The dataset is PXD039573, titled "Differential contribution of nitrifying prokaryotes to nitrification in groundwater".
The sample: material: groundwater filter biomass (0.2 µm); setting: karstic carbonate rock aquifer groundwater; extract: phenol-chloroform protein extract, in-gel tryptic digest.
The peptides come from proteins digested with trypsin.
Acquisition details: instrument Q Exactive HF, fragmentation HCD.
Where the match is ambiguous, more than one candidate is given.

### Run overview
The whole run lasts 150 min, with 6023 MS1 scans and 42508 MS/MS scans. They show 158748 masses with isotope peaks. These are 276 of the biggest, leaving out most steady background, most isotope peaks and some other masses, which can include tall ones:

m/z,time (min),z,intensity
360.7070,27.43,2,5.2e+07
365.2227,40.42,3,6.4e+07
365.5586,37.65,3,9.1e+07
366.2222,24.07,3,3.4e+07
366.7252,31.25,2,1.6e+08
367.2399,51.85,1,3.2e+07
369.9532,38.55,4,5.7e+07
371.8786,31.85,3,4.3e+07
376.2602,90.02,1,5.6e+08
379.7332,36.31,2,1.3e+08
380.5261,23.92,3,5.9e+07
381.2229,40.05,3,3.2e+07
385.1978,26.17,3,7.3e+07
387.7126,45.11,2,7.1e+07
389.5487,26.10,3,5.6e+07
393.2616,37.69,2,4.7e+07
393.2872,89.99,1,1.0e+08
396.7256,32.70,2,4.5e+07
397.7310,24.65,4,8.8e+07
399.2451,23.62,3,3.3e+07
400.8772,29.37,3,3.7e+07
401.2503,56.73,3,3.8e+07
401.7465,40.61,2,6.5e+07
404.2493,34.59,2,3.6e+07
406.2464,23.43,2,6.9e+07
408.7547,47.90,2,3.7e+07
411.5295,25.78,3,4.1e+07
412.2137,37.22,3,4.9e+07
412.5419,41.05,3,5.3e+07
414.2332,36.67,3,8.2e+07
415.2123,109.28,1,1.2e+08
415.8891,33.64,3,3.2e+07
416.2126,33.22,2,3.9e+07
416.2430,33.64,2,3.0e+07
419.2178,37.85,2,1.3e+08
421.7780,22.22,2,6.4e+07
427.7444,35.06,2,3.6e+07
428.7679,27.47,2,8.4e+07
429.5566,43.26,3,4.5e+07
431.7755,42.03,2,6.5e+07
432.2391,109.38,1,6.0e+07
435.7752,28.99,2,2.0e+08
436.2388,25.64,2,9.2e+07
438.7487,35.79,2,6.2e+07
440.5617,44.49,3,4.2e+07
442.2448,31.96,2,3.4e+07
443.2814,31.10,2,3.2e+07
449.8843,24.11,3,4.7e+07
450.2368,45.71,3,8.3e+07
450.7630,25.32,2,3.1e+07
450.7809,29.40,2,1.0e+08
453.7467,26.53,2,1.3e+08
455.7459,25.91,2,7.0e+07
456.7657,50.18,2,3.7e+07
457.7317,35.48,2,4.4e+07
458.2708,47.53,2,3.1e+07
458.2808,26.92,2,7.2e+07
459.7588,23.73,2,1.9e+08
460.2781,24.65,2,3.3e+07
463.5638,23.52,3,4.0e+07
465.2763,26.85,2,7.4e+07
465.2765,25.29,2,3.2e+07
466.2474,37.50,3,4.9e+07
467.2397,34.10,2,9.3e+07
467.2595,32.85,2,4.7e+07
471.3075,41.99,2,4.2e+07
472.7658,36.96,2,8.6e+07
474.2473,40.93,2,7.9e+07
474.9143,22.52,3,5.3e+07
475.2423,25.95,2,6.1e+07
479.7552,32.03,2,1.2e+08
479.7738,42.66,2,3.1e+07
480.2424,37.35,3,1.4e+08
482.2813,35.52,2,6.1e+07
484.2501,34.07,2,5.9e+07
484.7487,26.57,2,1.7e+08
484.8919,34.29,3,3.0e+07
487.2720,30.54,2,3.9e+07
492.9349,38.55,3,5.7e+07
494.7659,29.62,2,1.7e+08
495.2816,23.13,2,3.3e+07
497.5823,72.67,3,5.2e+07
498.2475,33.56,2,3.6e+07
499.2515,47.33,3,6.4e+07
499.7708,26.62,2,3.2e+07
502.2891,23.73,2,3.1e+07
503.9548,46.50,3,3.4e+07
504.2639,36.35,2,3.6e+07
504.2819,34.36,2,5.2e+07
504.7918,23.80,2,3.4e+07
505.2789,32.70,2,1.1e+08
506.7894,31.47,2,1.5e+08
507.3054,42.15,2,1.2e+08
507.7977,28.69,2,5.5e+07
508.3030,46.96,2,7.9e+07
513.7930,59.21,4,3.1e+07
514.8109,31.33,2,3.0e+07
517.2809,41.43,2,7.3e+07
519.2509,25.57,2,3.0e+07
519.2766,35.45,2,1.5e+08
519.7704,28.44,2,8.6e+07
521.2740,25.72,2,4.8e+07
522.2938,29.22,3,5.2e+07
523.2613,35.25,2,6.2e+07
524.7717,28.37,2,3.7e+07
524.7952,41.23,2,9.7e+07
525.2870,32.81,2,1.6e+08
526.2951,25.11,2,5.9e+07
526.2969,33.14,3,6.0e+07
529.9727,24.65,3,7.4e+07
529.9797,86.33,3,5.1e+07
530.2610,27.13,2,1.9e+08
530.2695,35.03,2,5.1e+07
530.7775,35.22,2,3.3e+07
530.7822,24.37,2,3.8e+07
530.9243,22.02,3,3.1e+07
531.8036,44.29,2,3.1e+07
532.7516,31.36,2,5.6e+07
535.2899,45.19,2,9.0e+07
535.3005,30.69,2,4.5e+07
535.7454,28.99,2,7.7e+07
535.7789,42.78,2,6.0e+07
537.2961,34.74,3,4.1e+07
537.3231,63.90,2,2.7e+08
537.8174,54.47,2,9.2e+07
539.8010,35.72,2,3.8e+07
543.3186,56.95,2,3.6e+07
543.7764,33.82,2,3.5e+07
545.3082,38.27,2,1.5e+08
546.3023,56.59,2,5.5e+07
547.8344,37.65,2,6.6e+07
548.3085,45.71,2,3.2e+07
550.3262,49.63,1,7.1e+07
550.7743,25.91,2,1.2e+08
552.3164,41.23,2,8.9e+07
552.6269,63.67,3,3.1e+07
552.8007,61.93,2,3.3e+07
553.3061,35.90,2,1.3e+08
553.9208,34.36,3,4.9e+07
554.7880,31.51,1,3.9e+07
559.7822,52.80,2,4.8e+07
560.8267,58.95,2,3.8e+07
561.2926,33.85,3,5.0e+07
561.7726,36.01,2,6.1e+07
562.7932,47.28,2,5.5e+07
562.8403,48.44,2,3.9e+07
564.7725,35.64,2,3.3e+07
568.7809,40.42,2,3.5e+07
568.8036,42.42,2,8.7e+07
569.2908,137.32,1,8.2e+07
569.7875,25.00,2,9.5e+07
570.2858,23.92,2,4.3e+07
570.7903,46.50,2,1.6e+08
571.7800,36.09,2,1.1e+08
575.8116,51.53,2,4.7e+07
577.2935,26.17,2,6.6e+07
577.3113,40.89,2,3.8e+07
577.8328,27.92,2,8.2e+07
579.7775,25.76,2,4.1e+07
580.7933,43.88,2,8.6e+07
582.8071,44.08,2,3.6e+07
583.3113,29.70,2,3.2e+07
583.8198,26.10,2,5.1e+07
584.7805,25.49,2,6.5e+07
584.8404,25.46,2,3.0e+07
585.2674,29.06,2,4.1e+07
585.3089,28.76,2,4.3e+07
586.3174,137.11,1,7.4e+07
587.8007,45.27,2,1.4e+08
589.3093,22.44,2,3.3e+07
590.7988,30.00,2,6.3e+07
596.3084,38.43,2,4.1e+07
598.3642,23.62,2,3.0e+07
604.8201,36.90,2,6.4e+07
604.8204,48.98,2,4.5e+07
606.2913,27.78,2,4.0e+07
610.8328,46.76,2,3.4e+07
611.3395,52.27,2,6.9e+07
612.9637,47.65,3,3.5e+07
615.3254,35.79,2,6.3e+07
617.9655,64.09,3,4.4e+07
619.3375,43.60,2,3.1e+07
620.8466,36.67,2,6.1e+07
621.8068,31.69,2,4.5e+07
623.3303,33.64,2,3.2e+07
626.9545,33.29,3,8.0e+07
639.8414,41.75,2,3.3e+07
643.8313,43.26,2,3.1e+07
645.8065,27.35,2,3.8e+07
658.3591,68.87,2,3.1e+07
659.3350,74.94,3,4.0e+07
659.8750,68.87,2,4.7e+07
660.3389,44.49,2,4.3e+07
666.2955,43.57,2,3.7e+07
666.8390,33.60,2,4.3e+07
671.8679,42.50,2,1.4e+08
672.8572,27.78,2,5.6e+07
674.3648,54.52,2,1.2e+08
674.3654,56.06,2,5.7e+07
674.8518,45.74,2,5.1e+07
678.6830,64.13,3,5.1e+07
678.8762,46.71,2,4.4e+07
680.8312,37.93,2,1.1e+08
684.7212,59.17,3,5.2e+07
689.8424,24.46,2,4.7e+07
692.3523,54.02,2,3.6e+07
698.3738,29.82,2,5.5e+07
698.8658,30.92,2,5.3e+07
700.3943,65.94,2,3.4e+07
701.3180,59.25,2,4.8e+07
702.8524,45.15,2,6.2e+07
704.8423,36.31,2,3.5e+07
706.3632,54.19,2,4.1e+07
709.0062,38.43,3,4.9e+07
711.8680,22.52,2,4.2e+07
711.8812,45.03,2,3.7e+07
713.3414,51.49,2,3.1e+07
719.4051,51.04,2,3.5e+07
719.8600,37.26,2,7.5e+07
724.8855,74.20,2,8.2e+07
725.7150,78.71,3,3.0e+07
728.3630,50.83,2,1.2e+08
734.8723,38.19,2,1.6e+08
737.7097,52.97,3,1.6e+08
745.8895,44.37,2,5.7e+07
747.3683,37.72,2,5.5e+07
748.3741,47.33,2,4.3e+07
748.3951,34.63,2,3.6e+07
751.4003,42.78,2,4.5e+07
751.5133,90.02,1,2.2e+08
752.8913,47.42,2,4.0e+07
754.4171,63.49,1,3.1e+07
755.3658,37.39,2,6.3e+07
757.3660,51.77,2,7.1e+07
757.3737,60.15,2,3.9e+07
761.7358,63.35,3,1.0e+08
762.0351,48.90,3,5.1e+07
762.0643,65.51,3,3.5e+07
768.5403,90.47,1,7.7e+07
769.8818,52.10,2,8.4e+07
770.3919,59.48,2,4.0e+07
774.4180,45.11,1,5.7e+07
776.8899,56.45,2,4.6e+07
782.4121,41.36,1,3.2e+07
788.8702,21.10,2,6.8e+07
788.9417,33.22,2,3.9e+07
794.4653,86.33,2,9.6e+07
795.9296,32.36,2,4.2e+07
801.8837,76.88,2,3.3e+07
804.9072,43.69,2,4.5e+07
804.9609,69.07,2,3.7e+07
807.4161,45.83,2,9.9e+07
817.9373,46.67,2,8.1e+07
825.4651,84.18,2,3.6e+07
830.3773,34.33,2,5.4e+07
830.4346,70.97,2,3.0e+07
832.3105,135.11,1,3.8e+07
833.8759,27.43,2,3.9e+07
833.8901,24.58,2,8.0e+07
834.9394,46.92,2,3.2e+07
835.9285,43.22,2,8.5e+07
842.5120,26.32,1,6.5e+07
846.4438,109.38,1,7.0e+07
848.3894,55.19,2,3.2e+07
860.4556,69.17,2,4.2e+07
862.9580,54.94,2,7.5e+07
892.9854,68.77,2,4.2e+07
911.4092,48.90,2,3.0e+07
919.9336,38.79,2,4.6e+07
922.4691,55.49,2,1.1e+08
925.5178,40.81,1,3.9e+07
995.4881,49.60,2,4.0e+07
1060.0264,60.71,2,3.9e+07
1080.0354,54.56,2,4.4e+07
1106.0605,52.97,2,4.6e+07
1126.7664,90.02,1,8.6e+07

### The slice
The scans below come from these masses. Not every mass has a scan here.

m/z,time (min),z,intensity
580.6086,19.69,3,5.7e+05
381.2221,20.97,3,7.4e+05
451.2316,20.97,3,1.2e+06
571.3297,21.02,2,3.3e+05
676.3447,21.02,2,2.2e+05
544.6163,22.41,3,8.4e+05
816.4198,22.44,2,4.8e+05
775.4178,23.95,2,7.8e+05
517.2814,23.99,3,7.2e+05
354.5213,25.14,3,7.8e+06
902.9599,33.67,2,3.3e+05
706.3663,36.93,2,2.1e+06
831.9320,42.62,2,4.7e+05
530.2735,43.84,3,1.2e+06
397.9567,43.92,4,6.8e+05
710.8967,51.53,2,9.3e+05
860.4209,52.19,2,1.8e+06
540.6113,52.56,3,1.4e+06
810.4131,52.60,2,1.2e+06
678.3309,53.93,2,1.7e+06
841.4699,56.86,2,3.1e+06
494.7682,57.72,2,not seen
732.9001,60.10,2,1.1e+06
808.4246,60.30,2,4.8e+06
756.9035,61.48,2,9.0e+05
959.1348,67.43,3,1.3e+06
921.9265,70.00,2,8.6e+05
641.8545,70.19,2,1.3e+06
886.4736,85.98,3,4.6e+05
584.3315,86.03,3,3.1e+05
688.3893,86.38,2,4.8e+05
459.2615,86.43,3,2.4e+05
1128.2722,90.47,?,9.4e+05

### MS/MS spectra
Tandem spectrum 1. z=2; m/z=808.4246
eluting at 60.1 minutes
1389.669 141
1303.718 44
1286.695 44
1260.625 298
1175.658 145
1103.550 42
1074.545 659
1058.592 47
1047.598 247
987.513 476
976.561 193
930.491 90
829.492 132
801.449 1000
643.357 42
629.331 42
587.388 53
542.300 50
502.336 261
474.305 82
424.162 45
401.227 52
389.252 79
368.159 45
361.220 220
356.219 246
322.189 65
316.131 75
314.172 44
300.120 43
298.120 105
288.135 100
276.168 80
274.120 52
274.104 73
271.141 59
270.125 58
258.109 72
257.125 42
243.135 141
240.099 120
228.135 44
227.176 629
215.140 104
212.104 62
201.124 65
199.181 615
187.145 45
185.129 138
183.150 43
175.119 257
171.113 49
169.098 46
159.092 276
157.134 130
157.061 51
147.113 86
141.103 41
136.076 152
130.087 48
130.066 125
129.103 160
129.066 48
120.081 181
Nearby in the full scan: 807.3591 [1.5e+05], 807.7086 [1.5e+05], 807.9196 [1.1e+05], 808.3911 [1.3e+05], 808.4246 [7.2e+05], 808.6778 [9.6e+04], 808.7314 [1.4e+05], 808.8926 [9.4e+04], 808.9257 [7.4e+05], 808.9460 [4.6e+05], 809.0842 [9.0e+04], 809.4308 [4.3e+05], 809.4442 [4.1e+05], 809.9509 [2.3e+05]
Peptide call: LLEWSGEPSDILTR
Probability correct: 0.99
Matched peaks: 175.119: y(1), 276.168: y(2), 389.252: y(3), 502.336: y(4), 801.449: y(7), 401.227: y(7)^2, 930.491: y(8), 987.513: y(9), 1074.545: y(10), 1260.625: y(11), 1389.669: y(12), 227.176: b(2), 356.219: b(3), 542.300: b(4), 629.331: b(5), 199.181: a(2), 187.145: LT-CO internal, 215.140: LT internal, 243.135: LE internal, 274.104: SGE internal, 274.120: WS internal, 288.135: EW-CO internal, 298.120: EW-H2O internal, 300.120: PSD internal, 316.131: EW internal, 159.092: W immonium

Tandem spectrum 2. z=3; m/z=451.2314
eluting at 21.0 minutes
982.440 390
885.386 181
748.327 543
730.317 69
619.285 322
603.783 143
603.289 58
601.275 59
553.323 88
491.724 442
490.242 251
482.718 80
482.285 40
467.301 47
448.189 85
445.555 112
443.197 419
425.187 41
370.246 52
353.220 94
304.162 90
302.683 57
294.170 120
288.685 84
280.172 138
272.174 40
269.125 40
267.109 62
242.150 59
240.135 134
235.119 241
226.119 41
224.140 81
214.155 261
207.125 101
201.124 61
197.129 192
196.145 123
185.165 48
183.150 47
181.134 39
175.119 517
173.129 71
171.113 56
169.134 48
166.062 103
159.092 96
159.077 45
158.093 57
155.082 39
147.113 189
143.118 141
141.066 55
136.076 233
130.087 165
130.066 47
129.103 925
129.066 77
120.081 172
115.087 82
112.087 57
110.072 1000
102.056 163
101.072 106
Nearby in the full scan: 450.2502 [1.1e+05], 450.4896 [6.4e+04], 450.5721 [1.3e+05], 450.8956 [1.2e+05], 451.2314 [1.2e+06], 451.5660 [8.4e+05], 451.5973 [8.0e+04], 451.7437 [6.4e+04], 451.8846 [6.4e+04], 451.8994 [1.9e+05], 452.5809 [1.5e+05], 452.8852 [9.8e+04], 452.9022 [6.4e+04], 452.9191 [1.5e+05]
Peptide call: KQLPHEEWER
Probability correct: 0.99
Matched peaks: 175.119: y(1), 304.162: y(2), 490.242: y(3), 619.285: y(4), 748.327: y(5), 885.386: y(6), 443.197: y(6)^2, 982.440: y(7), 491.724: y(7)^2, 370.246: b(3), 467.301: b(4), 302.683: b(5)^2, 158.093: y(1)-NH3, 601.275: y(4)-H2O, 730.317: y(5)-H2O, 482.718: y(7)-H2O^2, 603.289: y(9)-H2O^2, 603.783: y(9)-NH3^2, 240.135: b(2)-NH3, 353.220: b(3)-NH3, 294.170: b(5)-NH3^2, 445.555: p-NH3^3, 207.125: PH-CO internal, 214.155: QL-CO internal, 235.119: PH internal, 242.150: QL internal, 267.109: HE internal, 101.072: Q immonium, 102.056: E immonium, 110.072: H immonium, 112.087: R-NH3 immonium, 159.092: W immonium

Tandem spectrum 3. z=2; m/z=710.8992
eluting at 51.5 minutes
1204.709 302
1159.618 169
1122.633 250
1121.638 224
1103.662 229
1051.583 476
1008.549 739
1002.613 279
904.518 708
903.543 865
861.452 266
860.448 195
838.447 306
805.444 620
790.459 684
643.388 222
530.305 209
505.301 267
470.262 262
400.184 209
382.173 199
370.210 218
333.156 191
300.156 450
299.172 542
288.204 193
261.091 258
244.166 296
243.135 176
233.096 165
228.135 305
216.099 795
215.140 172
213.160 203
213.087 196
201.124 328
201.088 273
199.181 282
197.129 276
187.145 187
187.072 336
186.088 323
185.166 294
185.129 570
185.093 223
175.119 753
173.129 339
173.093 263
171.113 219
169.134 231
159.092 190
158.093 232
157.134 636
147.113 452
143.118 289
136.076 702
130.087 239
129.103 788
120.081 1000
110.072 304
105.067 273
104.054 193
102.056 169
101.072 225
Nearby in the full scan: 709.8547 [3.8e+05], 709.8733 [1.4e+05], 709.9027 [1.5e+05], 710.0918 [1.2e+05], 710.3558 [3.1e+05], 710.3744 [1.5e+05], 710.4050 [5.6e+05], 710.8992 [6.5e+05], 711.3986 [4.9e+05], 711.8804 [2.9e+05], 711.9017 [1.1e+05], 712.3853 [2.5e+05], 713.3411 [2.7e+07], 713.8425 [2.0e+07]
Peptide call: SQTTVIFINQIR isolated at M+1
Probability correct: 0.90
Matched peaks: 175.119: y(1), 288.204: y(2), 530.305: y(4), 643.388: y(5), 790.459: y(6), 903.543: y(7), 1002.613: y(8), 1103.662: y(9), 1204.709: y(10), 216.099: b(2), 158.093: y(1)-NH3, 400.184: b(4)-H2O, 101.072: Q immonium, 120.081: F immonium

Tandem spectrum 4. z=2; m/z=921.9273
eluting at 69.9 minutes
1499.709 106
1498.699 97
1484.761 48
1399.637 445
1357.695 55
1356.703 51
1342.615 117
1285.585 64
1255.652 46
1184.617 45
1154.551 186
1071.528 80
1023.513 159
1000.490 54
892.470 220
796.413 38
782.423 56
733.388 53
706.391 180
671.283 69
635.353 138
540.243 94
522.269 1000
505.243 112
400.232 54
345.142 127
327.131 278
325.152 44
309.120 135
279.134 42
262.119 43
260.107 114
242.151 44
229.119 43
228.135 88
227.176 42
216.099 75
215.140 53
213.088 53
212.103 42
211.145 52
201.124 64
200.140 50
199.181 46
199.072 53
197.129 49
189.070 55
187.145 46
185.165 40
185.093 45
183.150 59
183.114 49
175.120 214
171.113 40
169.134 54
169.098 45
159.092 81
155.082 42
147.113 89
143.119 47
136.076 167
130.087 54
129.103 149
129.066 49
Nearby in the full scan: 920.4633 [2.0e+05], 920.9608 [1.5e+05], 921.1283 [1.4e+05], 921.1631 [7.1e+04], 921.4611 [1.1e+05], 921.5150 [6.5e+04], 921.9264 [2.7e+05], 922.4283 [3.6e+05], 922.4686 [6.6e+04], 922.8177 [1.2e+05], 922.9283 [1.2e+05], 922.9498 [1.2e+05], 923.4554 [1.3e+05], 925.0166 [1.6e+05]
Peptide call: ESQVGGMMMWAIPSYR
Probability correct: 0.99
Matched peaks: 175.120: y(1), 522.269: y(4), 635.353: y(5), 706.391: y(6), 892.470: y(7), 1023.513: y(8), 1154.551: y(9), 1285.585: y(10), 1342.615: y(11), 1399.637: y(12), 1498.699: y(13), 345.142: b(3), 505.243: y(4)-NH3, 199.072: b(2)-H2O, 327.131: b(3)-H2O, 540.243: b(6)-H2O, 671.283: b(7)-H2O, 183.150: IP-CO internal, 185.093: PS internal, 189.070: GM internal, 200.140: QV-CO internal, 211.145: IP internal, 216.099: SQ internal, 228.135: QV internal, 136.076: Y immonium, 159.092: W immonium, 1499.709: y(13) isotope

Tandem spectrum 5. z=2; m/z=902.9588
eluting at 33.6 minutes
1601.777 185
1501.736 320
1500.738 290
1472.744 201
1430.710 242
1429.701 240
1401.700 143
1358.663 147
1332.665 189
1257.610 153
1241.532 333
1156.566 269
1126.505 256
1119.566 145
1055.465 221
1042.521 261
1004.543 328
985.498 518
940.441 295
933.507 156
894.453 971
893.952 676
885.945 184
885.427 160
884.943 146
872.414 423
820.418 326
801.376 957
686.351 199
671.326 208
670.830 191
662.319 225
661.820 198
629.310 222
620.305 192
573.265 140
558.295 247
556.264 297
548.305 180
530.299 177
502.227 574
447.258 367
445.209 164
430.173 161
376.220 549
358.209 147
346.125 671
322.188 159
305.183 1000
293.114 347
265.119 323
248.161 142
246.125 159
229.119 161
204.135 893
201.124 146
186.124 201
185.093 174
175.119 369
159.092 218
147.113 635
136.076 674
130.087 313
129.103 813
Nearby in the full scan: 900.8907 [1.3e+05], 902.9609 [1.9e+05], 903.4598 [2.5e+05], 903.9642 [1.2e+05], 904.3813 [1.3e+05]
Peptide call: ERTDALDALGNTTAATGK
Probability correct: 0.98
Matched peaks: 147.113: y(1), 204.135: y(2), 305.183: y(3), 376.220: y(4), 447.258: y(5), 548.305: y(6), 820.418: y(9), 933.507: y(10), 1004.543: y(11), 1119.566: y(12), 502.227: b(4), 573.265: b(5), 686.351: b(6), 801.376: b(7), 872.414: b(8), 985.498: b(9), 1042.521: b(10), 1156.566: b(11), 1257.610: b(12), 629.310: b(12)^2, 1358.663: b(13), 1429.701: b(14), 1500.738: b(15), 1601.777: b(16), 129.103: y(1)-H2O, 130.087: y(1)-NH3, 186.124: y(2)-H2O, 358.209: y(4)-H2O, 530.299: y(6)-H2O, 1401.700: y(15)-NH3, 620.305: b(12)-H2O^2, 670.830: b(13)-H2O^2, 671.326: b(13)-NH3^2, 1472.744: a(15), 893.952: p-H2O^2, 894.453: p-NH3^2, 201.124: LD-CO internal, 229.119: LD internal, 1430.710: b(14) isotope, 1501.736: b(15) isotope

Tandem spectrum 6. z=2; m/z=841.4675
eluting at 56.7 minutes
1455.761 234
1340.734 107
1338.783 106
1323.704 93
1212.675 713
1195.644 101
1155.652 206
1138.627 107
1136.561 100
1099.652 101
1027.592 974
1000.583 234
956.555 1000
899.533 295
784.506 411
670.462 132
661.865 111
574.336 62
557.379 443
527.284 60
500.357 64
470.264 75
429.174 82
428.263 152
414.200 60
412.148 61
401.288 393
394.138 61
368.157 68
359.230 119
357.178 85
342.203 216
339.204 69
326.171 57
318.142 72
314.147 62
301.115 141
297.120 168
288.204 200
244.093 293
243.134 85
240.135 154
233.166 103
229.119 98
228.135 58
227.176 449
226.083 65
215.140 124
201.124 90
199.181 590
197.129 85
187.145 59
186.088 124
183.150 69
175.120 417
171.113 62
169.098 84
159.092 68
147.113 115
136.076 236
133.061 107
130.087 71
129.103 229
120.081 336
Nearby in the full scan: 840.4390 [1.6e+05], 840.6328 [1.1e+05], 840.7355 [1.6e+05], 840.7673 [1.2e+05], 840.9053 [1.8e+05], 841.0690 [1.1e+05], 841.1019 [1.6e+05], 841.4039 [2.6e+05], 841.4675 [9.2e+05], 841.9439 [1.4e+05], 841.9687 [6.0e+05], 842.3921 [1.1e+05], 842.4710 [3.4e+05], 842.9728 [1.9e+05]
Peptide call: none found

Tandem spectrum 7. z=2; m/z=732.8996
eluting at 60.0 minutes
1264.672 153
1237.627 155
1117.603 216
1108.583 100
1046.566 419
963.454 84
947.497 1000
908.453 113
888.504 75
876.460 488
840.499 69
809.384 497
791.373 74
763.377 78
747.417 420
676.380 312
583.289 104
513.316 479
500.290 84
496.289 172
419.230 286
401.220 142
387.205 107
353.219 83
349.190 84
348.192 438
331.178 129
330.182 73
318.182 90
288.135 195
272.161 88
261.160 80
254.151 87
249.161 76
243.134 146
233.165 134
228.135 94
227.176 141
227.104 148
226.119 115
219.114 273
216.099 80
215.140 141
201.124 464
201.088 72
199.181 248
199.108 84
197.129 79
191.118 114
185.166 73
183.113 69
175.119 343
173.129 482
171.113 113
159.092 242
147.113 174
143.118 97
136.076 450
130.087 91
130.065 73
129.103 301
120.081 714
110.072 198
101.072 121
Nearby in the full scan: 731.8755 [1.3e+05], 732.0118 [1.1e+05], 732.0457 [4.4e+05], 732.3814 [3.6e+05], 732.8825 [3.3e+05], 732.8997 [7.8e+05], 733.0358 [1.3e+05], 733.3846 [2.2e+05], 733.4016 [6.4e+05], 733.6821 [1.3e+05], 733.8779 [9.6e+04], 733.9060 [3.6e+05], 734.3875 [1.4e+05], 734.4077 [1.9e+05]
Peptide call: SIFAVAEAYPQLR
Probability correct: 0.99
Matched peaks: 175.119: y(1), 513.316: y(4), 676.380: y(5), 747.417: y(6), 876.460: y(7), 947.497: y(8), 1046.566: y(9), 1117.603: y(10), 1264.672: y(11), 201.124: b(2), 348.192: b(3), 419.230: b(4), 496.289: y(4)-NH3, 183.113: b(2)-H2O, 330.182: b(3)-H2O, 401.220: b(4)-H2O, 500.290: b(5)-H2O, 173.129: a(2), 143.118: AV-CO internal, 171.113: AV internal, 191.118: FA-CO internal, 201.088: AE internal, 219.114: FA internal, 226.119: PQ internal, 233.165: IF-CO internal, 261.160: IF internal, 318.182: FAV internal, 101.072: Q immonium, 120.081: F immonium, 136.076: Y immonium

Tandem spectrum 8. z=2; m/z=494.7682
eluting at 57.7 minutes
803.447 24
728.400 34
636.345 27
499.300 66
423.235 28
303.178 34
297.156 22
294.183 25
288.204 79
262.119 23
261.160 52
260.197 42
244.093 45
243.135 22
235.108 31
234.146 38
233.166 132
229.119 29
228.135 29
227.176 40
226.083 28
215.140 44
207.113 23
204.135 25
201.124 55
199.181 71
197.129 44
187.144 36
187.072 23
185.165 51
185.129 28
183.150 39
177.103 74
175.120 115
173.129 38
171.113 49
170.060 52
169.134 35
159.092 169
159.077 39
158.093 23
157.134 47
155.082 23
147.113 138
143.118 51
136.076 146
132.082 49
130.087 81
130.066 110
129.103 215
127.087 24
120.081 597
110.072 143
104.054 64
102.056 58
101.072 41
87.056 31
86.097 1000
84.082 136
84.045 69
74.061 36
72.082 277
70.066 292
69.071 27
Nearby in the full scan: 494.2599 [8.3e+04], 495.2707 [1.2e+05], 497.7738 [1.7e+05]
Peptide call: not identified

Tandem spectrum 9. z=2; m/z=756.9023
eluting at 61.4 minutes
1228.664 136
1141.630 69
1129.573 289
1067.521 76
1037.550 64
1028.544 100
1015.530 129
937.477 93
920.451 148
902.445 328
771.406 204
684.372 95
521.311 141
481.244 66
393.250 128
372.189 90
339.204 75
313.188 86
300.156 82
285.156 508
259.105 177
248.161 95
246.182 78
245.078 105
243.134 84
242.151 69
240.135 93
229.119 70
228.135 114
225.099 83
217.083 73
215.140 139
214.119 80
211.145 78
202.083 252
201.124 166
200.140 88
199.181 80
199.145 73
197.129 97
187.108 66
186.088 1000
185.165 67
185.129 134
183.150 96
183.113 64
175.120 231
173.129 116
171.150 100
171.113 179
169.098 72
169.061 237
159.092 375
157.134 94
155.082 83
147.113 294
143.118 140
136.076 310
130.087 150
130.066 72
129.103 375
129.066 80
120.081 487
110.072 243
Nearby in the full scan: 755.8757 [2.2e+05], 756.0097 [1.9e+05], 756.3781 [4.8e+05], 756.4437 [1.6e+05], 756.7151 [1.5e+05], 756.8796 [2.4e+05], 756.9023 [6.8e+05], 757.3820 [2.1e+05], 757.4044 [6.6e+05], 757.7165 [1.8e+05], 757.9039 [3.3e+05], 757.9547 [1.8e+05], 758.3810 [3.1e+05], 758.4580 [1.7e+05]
Peptide call: GQVVNIMSYGAFVK
Probability correct: 0.99
Matched peaks: 147.113: y(1), 246.182: y(2), 393.250: y(3), 521.311: y(5), 684.372: y(6), 771.406: y(7), 902.445: y(8), 1015.530: y(9), 1129.573: y(10), 186.088: b(2), 285.156: b(3), 129.103: y(1)-H2O, 130.087: y(1)-NH3, 169.061: b(2)-NH3, 481.244: b(5)-NH3, 129.066: GA internal, 171.150: VV-CO internal, 199.145: VV internal, 200.140: QV-CO internal, 214.119: VN internal, 228.135: QV internal, 313.188: VVN internal, 120.081: F immonium, 136.076: Y immonium

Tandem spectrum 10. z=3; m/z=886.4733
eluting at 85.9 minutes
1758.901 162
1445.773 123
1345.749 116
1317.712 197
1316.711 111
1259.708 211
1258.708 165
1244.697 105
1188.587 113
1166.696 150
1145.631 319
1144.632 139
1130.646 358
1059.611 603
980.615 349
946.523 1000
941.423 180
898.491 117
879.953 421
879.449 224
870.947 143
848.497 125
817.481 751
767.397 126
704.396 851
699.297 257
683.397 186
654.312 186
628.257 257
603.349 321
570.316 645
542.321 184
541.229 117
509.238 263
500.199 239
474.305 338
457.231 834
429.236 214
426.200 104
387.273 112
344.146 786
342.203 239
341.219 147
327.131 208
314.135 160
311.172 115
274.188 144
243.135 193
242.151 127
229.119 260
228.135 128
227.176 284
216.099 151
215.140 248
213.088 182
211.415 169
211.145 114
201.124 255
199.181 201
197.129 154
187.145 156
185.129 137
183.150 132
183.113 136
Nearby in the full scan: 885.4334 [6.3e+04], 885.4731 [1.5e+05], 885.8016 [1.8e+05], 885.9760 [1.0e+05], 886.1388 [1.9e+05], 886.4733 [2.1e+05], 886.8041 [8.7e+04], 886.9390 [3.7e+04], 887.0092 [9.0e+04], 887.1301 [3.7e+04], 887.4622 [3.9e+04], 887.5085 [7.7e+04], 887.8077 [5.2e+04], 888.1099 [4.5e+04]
Peptide call: IDDLLISQPDTGEQALEITESLVR isolated at M+2
Probability correct: 0.98
Matched peaks: 274.188: y(2), 387.273: y(3), 474.305: y(4), 603.349: y(5), 704.396: y(6), 817.481: y(7), 946.523: y(8), 1059.611: y(9), 1130.646: y(10), 1258.708: y(11), 879.449: y(16)^2, 229.119: b(2), 344.146: b(3), 457.231: b(4), 570.316: b(5), 683.397: b(6), 898.491: b(8), 870.947: y(16)-NH3^2, 201.124: a(2), 429.236: a(4), 542.321: a(5), 185.129: AL internal, 187.145: IT-CO internal, 197.129: IT-H2O internal, 199.181: LL-CO internal, 213.088: PD internal, 215.140: IT internal, 216.099: SQ internal, 227.176: LL internal, 243.135: LE internal, 314.135: PDT internal, 342.203: DLL internal, 500.199: PDTGE internal, 628.257: PDTGEQ internal, 879.953: y(16)^2 isotope, 1259.708: y(11) isotope

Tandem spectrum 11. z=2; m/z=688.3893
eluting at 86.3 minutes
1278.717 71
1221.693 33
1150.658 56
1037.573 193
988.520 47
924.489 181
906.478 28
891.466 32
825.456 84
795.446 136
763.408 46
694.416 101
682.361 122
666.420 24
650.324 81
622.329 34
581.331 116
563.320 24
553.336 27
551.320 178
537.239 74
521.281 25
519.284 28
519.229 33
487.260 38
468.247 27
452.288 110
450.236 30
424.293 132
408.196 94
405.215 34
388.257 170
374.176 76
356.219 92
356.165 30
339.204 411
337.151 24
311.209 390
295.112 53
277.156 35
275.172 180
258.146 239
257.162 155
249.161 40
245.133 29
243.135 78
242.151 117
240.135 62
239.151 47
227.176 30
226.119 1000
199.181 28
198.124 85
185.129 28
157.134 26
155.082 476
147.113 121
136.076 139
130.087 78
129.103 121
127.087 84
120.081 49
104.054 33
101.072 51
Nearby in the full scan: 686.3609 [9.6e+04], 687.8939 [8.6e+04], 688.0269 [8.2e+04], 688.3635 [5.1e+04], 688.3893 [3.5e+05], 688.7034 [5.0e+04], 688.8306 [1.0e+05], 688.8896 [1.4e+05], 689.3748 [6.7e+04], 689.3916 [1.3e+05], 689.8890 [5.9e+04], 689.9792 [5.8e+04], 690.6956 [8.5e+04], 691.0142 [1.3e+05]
Peptide call: PGALLELMYIQK
Probability correct: 0.99
Matched peaks: 147.113: y(1), 275.172: y(2), 388.257: y(3), 551.320: y(4), 682.361: y(5), 795.446: y(6), 924.489: y(7), 1037.573: y(8), 1150.658: y(9), 1221.693: y(10), 1278.717: y(11), 155.082: b(2), 226.119: b(3), 339.204: b(4), 452.288: b(5), 581.331: b(6), 694.416: b(7), 825.456: b(8), 988.520: b(9), 129.103: y(1)-H2O, 130.087: y(1)-NH3, 257.162: y(2)-H2O, 258.146: y(2)-NH3, 906.478: y(7)-H2O, 563.320: b(6)-H2O, 127.087: a(2), 198.124: a(3), 311.209: a(4), 424.293: a(5), 553.336: a(6), 666.420: a(7), 157.134: AL-CO internal, 185.129: AL internal, 199.181: LL-CO internal, 227.176: LL internal, 242.151: IQ internal, 243.135: LE internal, 245.133: LM internal, 249.161: YI-CO internal, 277.156: YI internal, 295.112: MY internal, 356.165: ELM-H2O internal, 356.219: LLE internal, 374.176: ELM internal, 405.215: YIQ internal, 408.196: LMY internal, 487.260: LELM internal, 521.281: LMYI internal, 537.239: ELMY internal, 101.072: Q immonium, 104.054: M immonium, 136.076: Y immonium

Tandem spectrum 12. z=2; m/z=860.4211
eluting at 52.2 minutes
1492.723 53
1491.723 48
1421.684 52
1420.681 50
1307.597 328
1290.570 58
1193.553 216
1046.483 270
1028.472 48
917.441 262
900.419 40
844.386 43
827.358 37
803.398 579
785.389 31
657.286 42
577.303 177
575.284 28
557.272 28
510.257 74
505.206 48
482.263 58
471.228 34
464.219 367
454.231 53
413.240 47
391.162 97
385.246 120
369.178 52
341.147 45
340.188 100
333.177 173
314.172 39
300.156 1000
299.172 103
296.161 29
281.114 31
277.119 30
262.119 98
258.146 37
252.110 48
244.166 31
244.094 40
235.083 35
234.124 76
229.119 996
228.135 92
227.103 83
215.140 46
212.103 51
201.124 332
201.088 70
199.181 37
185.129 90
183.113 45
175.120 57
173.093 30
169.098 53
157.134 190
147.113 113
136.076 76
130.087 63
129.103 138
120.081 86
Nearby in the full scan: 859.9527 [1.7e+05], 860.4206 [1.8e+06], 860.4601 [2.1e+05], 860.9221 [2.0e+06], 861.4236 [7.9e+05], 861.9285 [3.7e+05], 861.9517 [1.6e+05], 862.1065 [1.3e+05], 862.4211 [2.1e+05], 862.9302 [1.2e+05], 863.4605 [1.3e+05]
Peptide call: VEAINFENPEIMGEK
Probability correct: 0.99
Matched peaks: 147.113: y(1), 333.177: y(3), 464.219: y(4), 577.303: y(5), 1046.483: y(9), 1193.553: y(10), 1307.597: y(11), 1420.681: y(12), 1491.723: y(13), 229.119: b(2), 300.156: b(3), 413.240: b(4), 803.398: b(7), 917.441: b(8), 129.103: y(1)-H2O, 130.087: y(1)-NH3, 258.146: y(2)-H2O, 1028.472: y(9)-H2O, 1290.570: y(11)-NH3, 510.257: b(5)-NH3, 785.389: b(7)-H2O, 900.419: b(8)-NH3, 201.124: a(2), 385.246: a(4), 157.134: AI-CO internal, 173.093: EA-CO internal, 185.129: AI internal, 201.088: EA internal, 212.103: NP internal, 227.103: PE internal, 228.135: IN internal, 234.124: NF-CO internal, 244.094: EN internal, 262.119: NF internal, 277.119: FE internal, 296.161: EAI-H2O internal, 299.172: AIN internal, 314.172: EAI internal, 340.188: PEI internal, 341.147: ENP internal, 391.162: NFE internal, 454.231: NPEI internal, 471.228: PEIM internal, 505.206: NFEN internal, 120.081: F immonium, 1421.684: y(12) isotope, 1492.723: y(13) isotope

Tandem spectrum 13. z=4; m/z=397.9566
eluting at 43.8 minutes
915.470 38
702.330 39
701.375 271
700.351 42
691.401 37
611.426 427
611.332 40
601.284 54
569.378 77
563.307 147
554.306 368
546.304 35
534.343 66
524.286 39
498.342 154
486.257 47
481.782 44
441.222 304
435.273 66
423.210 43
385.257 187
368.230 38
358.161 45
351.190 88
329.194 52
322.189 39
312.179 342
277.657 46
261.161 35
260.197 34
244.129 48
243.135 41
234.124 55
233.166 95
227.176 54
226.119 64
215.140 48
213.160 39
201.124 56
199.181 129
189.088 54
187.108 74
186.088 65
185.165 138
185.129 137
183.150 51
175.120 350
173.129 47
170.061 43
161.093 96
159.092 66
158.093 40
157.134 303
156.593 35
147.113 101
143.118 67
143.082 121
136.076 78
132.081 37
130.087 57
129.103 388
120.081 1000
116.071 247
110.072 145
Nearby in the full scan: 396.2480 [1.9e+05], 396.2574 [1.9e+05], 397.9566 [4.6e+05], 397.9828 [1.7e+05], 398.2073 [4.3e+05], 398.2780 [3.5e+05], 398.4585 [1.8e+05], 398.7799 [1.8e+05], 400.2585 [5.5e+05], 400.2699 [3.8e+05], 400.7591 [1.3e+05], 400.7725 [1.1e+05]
Peptide call: STDKLEDVFLEHR
Probability correct: 0.99
Matched peaks: 175.120: y(1), 312.179: y(2), 156.593: y(2)^2, 441.222: y(3), 554.306: y(4), 277.657: y(4)^2, 701.375: y(5), 351.190: y(5)^2, 915.470: y(7), 189.088: b(2), 158.093: y(1)-NH3, 423.210: y(3)-H2O, 161.093: a(2), 215.140: LE-CO internal, 233.166: FL-CO internal, 243.135: LE internal, 244.129: DK internal, 261.161: FL internal, 358.161: LED internal, 486.257: DKLE internal, 110.072: H immonium, 120.081: F immonium

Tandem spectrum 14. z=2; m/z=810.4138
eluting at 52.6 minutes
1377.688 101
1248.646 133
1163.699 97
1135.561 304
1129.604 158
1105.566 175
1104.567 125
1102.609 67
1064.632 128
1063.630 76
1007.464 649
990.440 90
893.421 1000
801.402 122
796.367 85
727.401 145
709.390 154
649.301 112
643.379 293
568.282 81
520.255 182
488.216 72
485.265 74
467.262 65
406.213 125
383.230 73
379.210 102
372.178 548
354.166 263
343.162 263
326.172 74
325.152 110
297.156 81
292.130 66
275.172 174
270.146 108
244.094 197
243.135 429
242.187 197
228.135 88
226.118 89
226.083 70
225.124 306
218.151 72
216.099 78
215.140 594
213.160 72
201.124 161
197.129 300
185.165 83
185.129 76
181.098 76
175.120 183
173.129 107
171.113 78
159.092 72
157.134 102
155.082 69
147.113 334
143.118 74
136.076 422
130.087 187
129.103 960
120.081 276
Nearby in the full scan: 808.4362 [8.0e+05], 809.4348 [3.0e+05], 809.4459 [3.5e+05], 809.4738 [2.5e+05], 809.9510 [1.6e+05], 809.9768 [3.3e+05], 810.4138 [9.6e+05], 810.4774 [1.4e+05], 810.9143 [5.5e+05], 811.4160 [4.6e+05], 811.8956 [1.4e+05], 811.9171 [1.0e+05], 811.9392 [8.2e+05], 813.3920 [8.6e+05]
Peptide call: E[Methyl]VELKNPFENMGAK
Probability correct: 0.90
Matched peaks: 147.113: y(1), 218.151: y(2), 275.172: y(3), 406.213: y(4), 520.255: y(5), 649.301: y(6), 796.367: y(7), 893.421: y(8), 1007.464: y(9), 1135.561: y(10), 568.282: y(10)^2, 1248.646: y(11), 1377.688: y(12), 243.135: b(2), 372.178: b(3), 485.265: b(4), 727.401: b(6), 129.103: y(1)-H2O, 130.087: y(1)-NH3, 201.124: y(2)-NH3, 990.440: y(9)-NH3, 225.124: b(2)-H2O, 354.166: b(3)-H2O, 709.390: b(6)-H2O, 215.140: a(2), 801.402: p-H2O^2, 216.099: EN-CO internal, 226.083: EN-H2O internal, 242.187: LK internal, 244.094: EN internal, 488.216: NPFE internal, 120.081: F immonium

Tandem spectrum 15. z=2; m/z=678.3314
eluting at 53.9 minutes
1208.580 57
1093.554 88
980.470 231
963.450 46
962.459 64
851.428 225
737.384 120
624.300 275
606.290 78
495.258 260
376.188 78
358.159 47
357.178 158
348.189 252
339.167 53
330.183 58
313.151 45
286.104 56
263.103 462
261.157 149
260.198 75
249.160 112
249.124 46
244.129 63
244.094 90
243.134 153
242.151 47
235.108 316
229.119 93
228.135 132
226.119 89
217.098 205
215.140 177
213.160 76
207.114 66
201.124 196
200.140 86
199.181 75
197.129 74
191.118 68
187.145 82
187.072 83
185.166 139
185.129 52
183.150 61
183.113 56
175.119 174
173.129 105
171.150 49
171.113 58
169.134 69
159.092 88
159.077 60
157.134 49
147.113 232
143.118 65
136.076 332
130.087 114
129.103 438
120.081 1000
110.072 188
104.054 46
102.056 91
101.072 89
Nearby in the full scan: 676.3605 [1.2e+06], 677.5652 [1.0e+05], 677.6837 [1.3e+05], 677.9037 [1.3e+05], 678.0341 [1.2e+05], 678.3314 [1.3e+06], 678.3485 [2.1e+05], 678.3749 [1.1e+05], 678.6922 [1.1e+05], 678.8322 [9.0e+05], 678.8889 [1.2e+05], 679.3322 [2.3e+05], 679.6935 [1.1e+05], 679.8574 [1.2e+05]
Peptide call: FDIENIEFSNK
Probability correct: 0.99
Matched peaks: 147.113: y(1), 261.157: y(2), 348.189: y(3), 495.258: y(4), 624.300: y(5), 737.384: y(6), 851.428: y(7), 980.470: y(8), 1093.554: y(9), 1208.580: y(10), 263.103: b(2), 376.188: b(3), 129.103: y(1)-H2O, 130.087: y(1)-NH3, 244.129: y(2)-NH3, 606.290: y(5)-H2O, 962.459: y(8)-H2O, 963.450: y(8)-NH3, 235.108: a(2), 200.140: NI-CO internal, 201.124: DI-CO internal, 215.140: IE-CO internal, 228.135: NI internal, 229.119: DI internal, 243.134: IE internal, 244.094: EN internal, 339.167: IEN-H2O internal, 357.178: IEN internal, 358.159: DIE internal, 102.056: E immonium, 120.081: F immonium

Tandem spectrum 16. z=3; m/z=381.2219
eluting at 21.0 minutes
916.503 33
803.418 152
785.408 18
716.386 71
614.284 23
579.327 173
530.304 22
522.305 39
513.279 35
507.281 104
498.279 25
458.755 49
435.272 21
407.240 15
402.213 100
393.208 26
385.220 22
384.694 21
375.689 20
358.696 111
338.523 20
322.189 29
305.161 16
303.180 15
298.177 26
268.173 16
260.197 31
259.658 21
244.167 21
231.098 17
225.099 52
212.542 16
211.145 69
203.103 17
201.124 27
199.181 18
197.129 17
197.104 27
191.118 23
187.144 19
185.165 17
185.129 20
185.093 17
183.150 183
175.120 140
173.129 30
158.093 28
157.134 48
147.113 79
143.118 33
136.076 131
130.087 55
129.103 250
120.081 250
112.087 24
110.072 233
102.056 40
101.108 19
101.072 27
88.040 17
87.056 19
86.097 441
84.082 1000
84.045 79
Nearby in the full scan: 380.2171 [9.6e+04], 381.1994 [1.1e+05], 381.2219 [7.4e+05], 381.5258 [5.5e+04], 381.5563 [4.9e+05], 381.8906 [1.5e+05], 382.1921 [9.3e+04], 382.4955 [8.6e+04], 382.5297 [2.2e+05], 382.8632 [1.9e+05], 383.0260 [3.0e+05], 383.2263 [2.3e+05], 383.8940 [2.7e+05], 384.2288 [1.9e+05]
Peptide call: KPLSHGSIFR
Probability correct: 0.99
Matched peaks: 175.120: y(1), 322.189: y(2), 435.272: y(3), 522.305: y(4), 579.327: y(5), 716.386: y(6), 358.696: y(6)^2, 803.418: y(7), 402.213: y(7)^2, 916.503: y(8), 458.755: y(8)^2, 507.281: y(9)^2, 338.523: y(9)^3, 158.093: y(1)-NH3, 305.161: y(2)-NH3, 785.408: y(7)-H2O, 393.208: y(7)-H2O^2, 498.279: y(9)-H2O^2, 101.108: a(1), 173.129: LS-CO internal, 183.150: PL-CO internal, 197.104: SH-CO internal, 201.124: LS internal, 211.145: PL internal, 225.099: SH internal, 298.177: PLS internal, 84.082: K-NH3 immonium, 86.097: L/I immonium, 110.072: H immonium, 112.087: R-NH3 immonium, 120.081: F immonium

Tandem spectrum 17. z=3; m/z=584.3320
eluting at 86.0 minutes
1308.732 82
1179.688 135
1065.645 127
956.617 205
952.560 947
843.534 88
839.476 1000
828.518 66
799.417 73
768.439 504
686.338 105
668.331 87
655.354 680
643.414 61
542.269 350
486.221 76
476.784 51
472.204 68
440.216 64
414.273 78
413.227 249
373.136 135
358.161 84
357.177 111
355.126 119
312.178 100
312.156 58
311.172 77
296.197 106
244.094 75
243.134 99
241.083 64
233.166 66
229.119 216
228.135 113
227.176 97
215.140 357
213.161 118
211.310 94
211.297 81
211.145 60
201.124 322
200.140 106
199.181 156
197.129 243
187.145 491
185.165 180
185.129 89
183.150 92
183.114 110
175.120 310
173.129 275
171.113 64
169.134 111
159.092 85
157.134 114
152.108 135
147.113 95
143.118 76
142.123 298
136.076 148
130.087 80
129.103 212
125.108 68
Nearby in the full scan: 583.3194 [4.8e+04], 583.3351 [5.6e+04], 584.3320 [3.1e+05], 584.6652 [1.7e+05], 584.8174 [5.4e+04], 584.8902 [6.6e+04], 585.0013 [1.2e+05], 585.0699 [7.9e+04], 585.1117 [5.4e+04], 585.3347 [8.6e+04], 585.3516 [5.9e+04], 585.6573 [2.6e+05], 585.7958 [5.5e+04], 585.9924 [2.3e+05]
Peptide call: LTVEENILAILETHR
Probability correct: 0.99
Matched peaks: 175.120: y(1), 312.178: y(2), 413.227: y(3), 542.269: y(4), 655.354: y(5), 768.439: y(6), 839.476: y(7), 952.560: y(8), 476.784: y(8)^2, 1065.645: y(9), 1179.688: y(10), 1308.732: y(11), 215.140: b(2), 686.338: b(6), 799.417: b(7), 197.129: b(2)-H2O, 296.197: b(3)-H2O, 668.331: b(6)-H2O, 187.145: a(2), 157.134: LA-CO internal, 173.129: TV-CO internal, 183.114: TV-H2O internal, 185.129: LA internal, 199.181: IL-CO internal, 200.140: NI-CO internal, 201.124: TV internal, 227.176: IL internal, 228.135: NI internal, 229.119: VE internal, 243.134: LE internal, 244.094: EN internal, 355.126: EEN-H2O internal, 357.177: ENI internal, 358.161: VEE internal, 373.136: EEN internal, 472.204: VEEN internal, 486.221: EENI internal

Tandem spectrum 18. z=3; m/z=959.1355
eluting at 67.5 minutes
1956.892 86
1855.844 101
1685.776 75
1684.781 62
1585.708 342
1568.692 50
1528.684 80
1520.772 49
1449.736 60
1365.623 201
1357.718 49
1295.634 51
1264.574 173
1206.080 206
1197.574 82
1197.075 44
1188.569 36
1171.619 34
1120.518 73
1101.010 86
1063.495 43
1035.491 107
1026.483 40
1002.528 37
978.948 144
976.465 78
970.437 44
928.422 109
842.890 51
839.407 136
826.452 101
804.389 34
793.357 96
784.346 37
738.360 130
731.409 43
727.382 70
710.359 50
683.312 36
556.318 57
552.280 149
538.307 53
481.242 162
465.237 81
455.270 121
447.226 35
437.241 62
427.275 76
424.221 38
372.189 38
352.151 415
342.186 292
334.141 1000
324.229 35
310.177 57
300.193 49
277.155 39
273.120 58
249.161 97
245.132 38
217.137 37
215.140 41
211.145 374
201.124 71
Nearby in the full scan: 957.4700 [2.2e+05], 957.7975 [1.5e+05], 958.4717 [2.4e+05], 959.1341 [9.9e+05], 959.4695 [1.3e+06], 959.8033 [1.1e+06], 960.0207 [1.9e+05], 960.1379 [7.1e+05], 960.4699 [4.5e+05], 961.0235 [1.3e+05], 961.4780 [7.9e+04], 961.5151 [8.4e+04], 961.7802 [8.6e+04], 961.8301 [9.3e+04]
Peptide call: STYLPLMLTGNVGYTGSGSHTWAGNYK
Probability correct: 0.75
Other possibilities: anything else 0.25
Matched peaks: 310.177: y(2), 424.221: y(3), 481.242: y(4), 552.280: y(5), 738.360: y(6), 839.407: y(7), 976.465: y(8), 1063.495: y(9), 1120.518: y(10), 1264.574: y(12), 1365.623: y(13), 683.312: y(13)^2, 1528.684: y(14), 1585.708: y(15), 793.357: y(15)^2, 1684.781: y(16), 842.890: y(16)^2, 1855.844: y(18), 928.422: y(18)^2, 1956.892: y(19), 978.948: y(19)^2, 1035.491: y(20)^2, 1101.010: y(21)^2, 1206.080: y(23)^2, 352.151: b(3), 465.237: b(4), 1568.692: y(15)-NH3, 784.346: y(15)-H2O^2, 970.437: y(19)-NH3^2, 1026.483: y(20)-H2O^2, 1197.075: y(23)-H2O^2, 1197.574: y(23)-NH3^2, 334.141: b(3)-H2O, 447.226: b(4)-H2O, 1002.528: b(9)-H2O, 437.241: a(4), 211.145: LP internal, 215.140: LT internal, 217.137: LM-CO internal, 245.132: LM internal, 249.161: YL-CO internal, 273.120: TGN internal, 277.155: YL internal, 324.229: LPL internal, 342.186: PLM internal, 372.189: TGNV internal, 455.270: LPLM internal, 556.318: PLMLT internal, 1685.776: y(16) isotope

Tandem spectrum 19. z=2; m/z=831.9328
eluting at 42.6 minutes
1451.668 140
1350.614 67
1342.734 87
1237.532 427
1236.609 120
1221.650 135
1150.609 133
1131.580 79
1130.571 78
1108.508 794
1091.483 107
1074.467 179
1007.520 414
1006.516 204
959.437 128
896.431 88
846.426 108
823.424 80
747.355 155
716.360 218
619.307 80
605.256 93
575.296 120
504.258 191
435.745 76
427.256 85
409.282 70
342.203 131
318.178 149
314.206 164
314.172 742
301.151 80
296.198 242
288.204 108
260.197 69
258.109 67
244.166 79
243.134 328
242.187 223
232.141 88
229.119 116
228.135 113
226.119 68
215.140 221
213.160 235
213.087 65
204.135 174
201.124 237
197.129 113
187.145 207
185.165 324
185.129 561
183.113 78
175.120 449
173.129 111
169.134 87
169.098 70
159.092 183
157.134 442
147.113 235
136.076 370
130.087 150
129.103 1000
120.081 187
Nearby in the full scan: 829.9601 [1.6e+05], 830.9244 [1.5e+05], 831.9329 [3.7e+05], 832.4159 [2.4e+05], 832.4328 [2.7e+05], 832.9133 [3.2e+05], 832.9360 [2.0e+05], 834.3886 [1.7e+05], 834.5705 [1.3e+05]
Peptide call: unknown

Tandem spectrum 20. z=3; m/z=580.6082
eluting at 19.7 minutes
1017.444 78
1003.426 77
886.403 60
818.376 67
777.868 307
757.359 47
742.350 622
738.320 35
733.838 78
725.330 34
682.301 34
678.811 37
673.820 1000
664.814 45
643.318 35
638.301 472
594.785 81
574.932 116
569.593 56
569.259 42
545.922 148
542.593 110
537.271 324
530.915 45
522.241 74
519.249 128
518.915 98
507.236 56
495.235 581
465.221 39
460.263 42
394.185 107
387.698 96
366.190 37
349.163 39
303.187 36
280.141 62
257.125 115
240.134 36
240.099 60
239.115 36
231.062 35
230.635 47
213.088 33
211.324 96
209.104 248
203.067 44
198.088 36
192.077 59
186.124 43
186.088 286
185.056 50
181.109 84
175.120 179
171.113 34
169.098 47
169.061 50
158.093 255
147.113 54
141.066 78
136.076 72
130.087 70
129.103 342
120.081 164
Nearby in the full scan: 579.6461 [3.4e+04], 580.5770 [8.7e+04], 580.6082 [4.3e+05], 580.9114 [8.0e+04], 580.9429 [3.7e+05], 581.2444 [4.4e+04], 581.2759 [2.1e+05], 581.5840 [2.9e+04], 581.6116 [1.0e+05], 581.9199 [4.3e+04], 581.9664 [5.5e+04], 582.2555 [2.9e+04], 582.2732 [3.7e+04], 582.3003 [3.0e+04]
Peptide call: NAAHASDAVENAERER
Probability correct: 0.99
Matched peaks: 175.120: y(1), 460.263: y(3), 230.635: y(3)^2, 387.698: y(6)^2, 537.271: y(9)^2, 594.785: y(10)^2, 638.301: y(11)^2, 673.820: y(12)^2, 742.350: y(13)^2, 495.235: y(13)^3, 777.868: y(14)^2, 518.915: y(14)^3, 542.593: y(15)^3, 186.088: b(2), 257.125: b(3), 394.185: b(4), 465.221: b(5), 738.320: b(8), 643.318: y(5)-NH3, 757.359: y(6)-NH3, 886.403: y(7)-NH3, 664.814: y(12)-H2O^2, 733.838: y(13)-NH3^2, 169.061: b(2)-NH3, 239.115: b(3)-H2O, 240.099: b(3)-NH3, 158.093: a(2), 366.190: a(4), 574.932: p-NH3^3, 171.113: AV internal, 181.109: AH-CO internal, 185.056: SD-H2O internal, 203.067: SD internal, 209.104: AH internal, 280.141: AAH internal, 519.249: y(14)^3 isotope

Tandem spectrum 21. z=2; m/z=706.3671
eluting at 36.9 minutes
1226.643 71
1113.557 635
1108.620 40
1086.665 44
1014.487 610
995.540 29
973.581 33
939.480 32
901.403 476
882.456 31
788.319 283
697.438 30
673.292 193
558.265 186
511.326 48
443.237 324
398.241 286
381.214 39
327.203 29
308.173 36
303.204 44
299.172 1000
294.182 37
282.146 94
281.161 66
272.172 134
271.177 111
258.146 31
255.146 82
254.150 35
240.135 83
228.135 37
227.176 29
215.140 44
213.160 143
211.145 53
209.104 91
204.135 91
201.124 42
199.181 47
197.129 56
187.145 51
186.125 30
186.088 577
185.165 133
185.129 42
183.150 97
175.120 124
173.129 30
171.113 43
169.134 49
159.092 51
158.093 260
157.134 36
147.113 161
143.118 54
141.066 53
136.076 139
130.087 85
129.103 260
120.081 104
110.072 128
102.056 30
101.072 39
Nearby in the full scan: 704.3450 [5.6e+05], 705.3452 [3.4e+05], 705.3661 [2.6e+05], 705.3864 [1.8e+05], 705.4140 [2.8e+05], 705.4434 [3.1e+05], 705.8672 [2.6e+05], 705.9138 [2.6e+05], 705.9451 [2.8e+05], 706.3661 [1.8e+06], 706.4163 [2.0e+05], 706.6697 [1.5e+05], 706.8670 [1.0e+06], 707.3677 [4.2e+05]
Peptide call: NAIVIIDN[Deamidated]DGNPR
Probability correct: 0.99
Matched peaks: 175.120: y(1), 272.172: y(2), 443.237: y(4), 558.265: y(5), 673.292: y(6), 788.319: y(7), 901.403: y(8), 1014.487: y(9), 1113.557: y(10), 1226.643: y(11), 186.088: b(2), 299.172: b(3), 398.241: b(4), 511.326: b(5), 255.146: y(2)-NH3, 281.161: b(3)-H2O, 282.146: b(3)-NH3, 381.214: b(4)-NH3, 158.093: a(2), 271.177: a(3), 157.134: AI-CO internal, 185.129: AI internal, 185.165: IV-CO internal, 199.181: II-CO internal, 213.160: IV internal, 227.176: II internal

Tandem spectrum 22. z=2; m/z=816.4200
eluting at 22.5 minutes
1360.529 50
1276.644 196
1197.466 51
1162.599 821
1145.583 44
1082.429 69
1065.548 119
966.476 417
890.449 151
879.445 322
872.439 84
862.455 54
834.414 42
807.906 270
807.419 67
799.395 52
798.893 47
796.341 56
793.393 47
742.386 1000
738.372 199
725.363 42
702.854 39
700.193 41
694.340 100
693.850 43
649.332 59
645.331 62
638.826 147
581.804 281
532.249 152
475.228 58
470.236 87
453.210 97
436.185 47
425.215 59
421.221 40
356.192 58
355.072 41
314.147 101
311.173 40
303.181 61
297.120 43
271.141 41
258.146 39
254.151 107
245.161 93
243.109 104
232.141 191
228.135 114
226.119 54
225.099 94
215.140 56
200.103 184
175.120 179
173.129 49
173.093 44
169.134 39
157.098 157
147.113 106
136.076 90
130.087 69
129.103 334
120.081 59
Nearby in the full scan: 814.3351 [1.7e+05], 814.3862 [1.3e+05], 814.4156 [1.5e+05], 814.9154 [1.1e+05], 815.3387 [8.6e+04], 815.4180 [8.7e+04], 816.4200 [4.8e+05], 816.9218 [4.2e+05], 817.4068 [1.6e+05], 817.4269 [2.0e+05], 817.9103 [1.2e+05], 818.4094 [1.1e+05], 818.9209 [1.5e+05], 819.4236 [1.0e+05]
Peptide call: GVAQNPVSHPLGGGEGR
Probability correct: 0.99
Matched peaks: 175.120: y(1), 232.141: y(2), 475.228: y(5), 532.249: y(6), 645.331: y(7), 742.386: y(8), 879.445: y(9), 966.476: y(10), 1065.548: y(11), 1162.599: y(12), 581.804: y(12)^2, 1276.644: y(13), 638.826: y(13)^2, 702.854: y(14)^2, 738.372: y(15)^2, 157.098: b(2), 228.135: b(3), 356.192: b(4), 470.236: b(5), 890.449: b(9), 725.363: y(8)-NH3, 1145.583: y(12)-NH3, 693.850: y(14)-H2O^2, 694.340: y(14)-NH3^2, 453.210: b(5)-NH3, 649.332: b(7)-NH3, 872.439: b(9)-H2O, 129.103: a(2), 862.455: a(9), 807.419: p-H2O^2, 807.906: p-NH3^2, 200.103: AQ internal, 225.099: SH internal, 243.109: QN internal, 311.173: NPV internal, 314.147: AQN internal, 421.221: PVSH internal

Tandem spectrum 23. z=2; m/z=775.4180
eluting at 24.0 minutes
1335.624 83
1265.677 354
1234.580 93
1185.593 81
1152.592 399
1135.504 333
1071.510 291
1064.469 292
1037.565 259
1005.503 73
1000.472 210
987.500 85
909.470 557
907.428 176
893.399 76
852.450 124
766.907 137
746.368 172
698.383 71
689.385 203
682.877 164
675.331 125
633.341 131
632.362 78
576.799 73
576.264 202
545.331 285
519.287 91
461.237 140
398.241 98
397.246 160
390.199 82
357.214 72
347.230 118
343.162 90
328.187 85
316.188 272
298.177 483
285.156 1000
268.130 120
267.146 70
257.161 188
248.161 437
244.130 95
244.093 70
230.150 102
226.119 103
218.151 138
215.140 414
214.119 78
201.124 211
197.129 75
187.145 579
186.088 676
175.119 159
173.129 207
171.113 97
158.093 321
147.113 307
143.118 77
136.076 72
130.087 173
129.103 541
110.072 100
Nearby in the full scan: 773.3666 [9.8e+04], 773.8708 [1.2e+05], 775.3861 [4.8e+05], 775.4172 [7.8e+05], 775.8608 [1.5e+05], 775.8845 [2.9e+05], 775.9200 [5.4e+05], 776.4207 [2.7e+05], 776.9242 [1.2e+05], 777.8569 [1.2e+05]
Peptide call: NAVLDKGYGSPTVTK
Probability correct: 0.99
Matched peaks: 147.113: y(1), 248.161: y(2), 347.230: y(3), 545.331: y(5), 632.362: y(6), 689.385: y(7), 852.450: y(8), 909.470: y(9), 1037.565: y(10), 519.287: y(10)^2, 1152.592: y(11), 576.799: y(11)^2, 1265.677: y(12), 633.341: y(12)^2, 682.877: y(13)^2, 186.088: b(2), 285.156: b(3), 398.241: b(4), 698.383: b(7), 1005.503: b(10), 129.103: y(1)-H2O, 130.087: y(1)-NH3, 230.150: y(2)-H2O, 267.146: b(3)-H2O, 268.130: b(3)-NH3, 987.500: b(10)-H2O, 1185.593: b(12)-H2O, 158.093: a(2), 257.161: a(3), 766.907: p-NH3^2, 143.118: AV-CO internal, 171.113: AV internal, 173.129: TV-CO internal, 201.124: TV internal, 244.130: DK internal, 298.177: PTV internal, 328.187: VLD internal, 343.162: GSPT internal, 357.214: LDK internal, 136.076: Y immonium

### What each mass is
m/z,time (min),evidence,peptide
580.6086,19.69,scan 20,NAAHASDAVENAERER
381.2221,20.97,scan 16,KPLSHGSIFR
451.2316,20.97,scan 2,KQLPHEEWER
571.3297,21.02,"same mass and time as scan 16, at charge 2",KPLSHGSIFR
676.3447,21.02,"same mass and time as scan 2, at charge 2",KQLPHEEWER
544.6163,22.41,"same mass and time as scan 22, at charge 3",GVAQNPVSHPLGGGEGR
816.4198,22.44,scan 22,GVAQNPVSHPLGGGEGR
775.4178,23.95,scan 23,NAVLDKGYGSPTVTK
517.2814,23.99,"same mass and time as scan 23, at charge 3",NAVLDKGYGSPTVTK
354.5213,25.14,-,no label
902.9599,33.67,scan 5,ERTDALDALGNTTAATGK
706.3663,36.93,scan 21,NAIVIIDN[Deamidated]DGNPR
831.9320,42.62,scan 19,no label
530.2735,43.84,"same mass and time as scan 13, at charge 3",STDKLEDVFLEHR
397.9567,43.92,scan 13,STDKLEDVFLEHR
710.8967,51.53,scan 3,SQTTVIFINQIR isolated at M+1
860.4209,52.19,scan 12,VEAINFENPEIMGEK
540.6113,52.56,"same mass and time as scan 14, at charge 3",E[Methyl]VELKNPFENMGAK
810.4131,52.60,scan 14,E[Methyl]VELKNPFENMGAK
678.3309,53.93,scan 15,FDIENIEFSNK
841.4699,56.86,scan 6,no label
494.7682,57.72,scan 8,no label
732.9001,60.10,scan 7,SIFAVAEAYPQLR
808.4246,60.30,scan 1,LLEWSGEPSDILTR
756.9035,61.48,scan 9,GQVVNIMSYGAFVK
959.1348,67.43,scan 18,STYLPLMLTGNVGYTGSGSHTWAGNYK (uncertain)
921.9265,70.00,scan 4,ESQVGGMMMWAIPSYR
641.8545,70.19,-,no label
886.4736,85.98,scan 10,IDDLLISQPDTGEQALEITESLVR isolated at M+2
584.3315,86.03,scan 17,LTVEENILAILETHR
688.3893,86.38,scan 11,PGALLELMYIQK
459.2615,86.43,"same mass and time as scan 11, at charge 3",PGALLELMYIQK
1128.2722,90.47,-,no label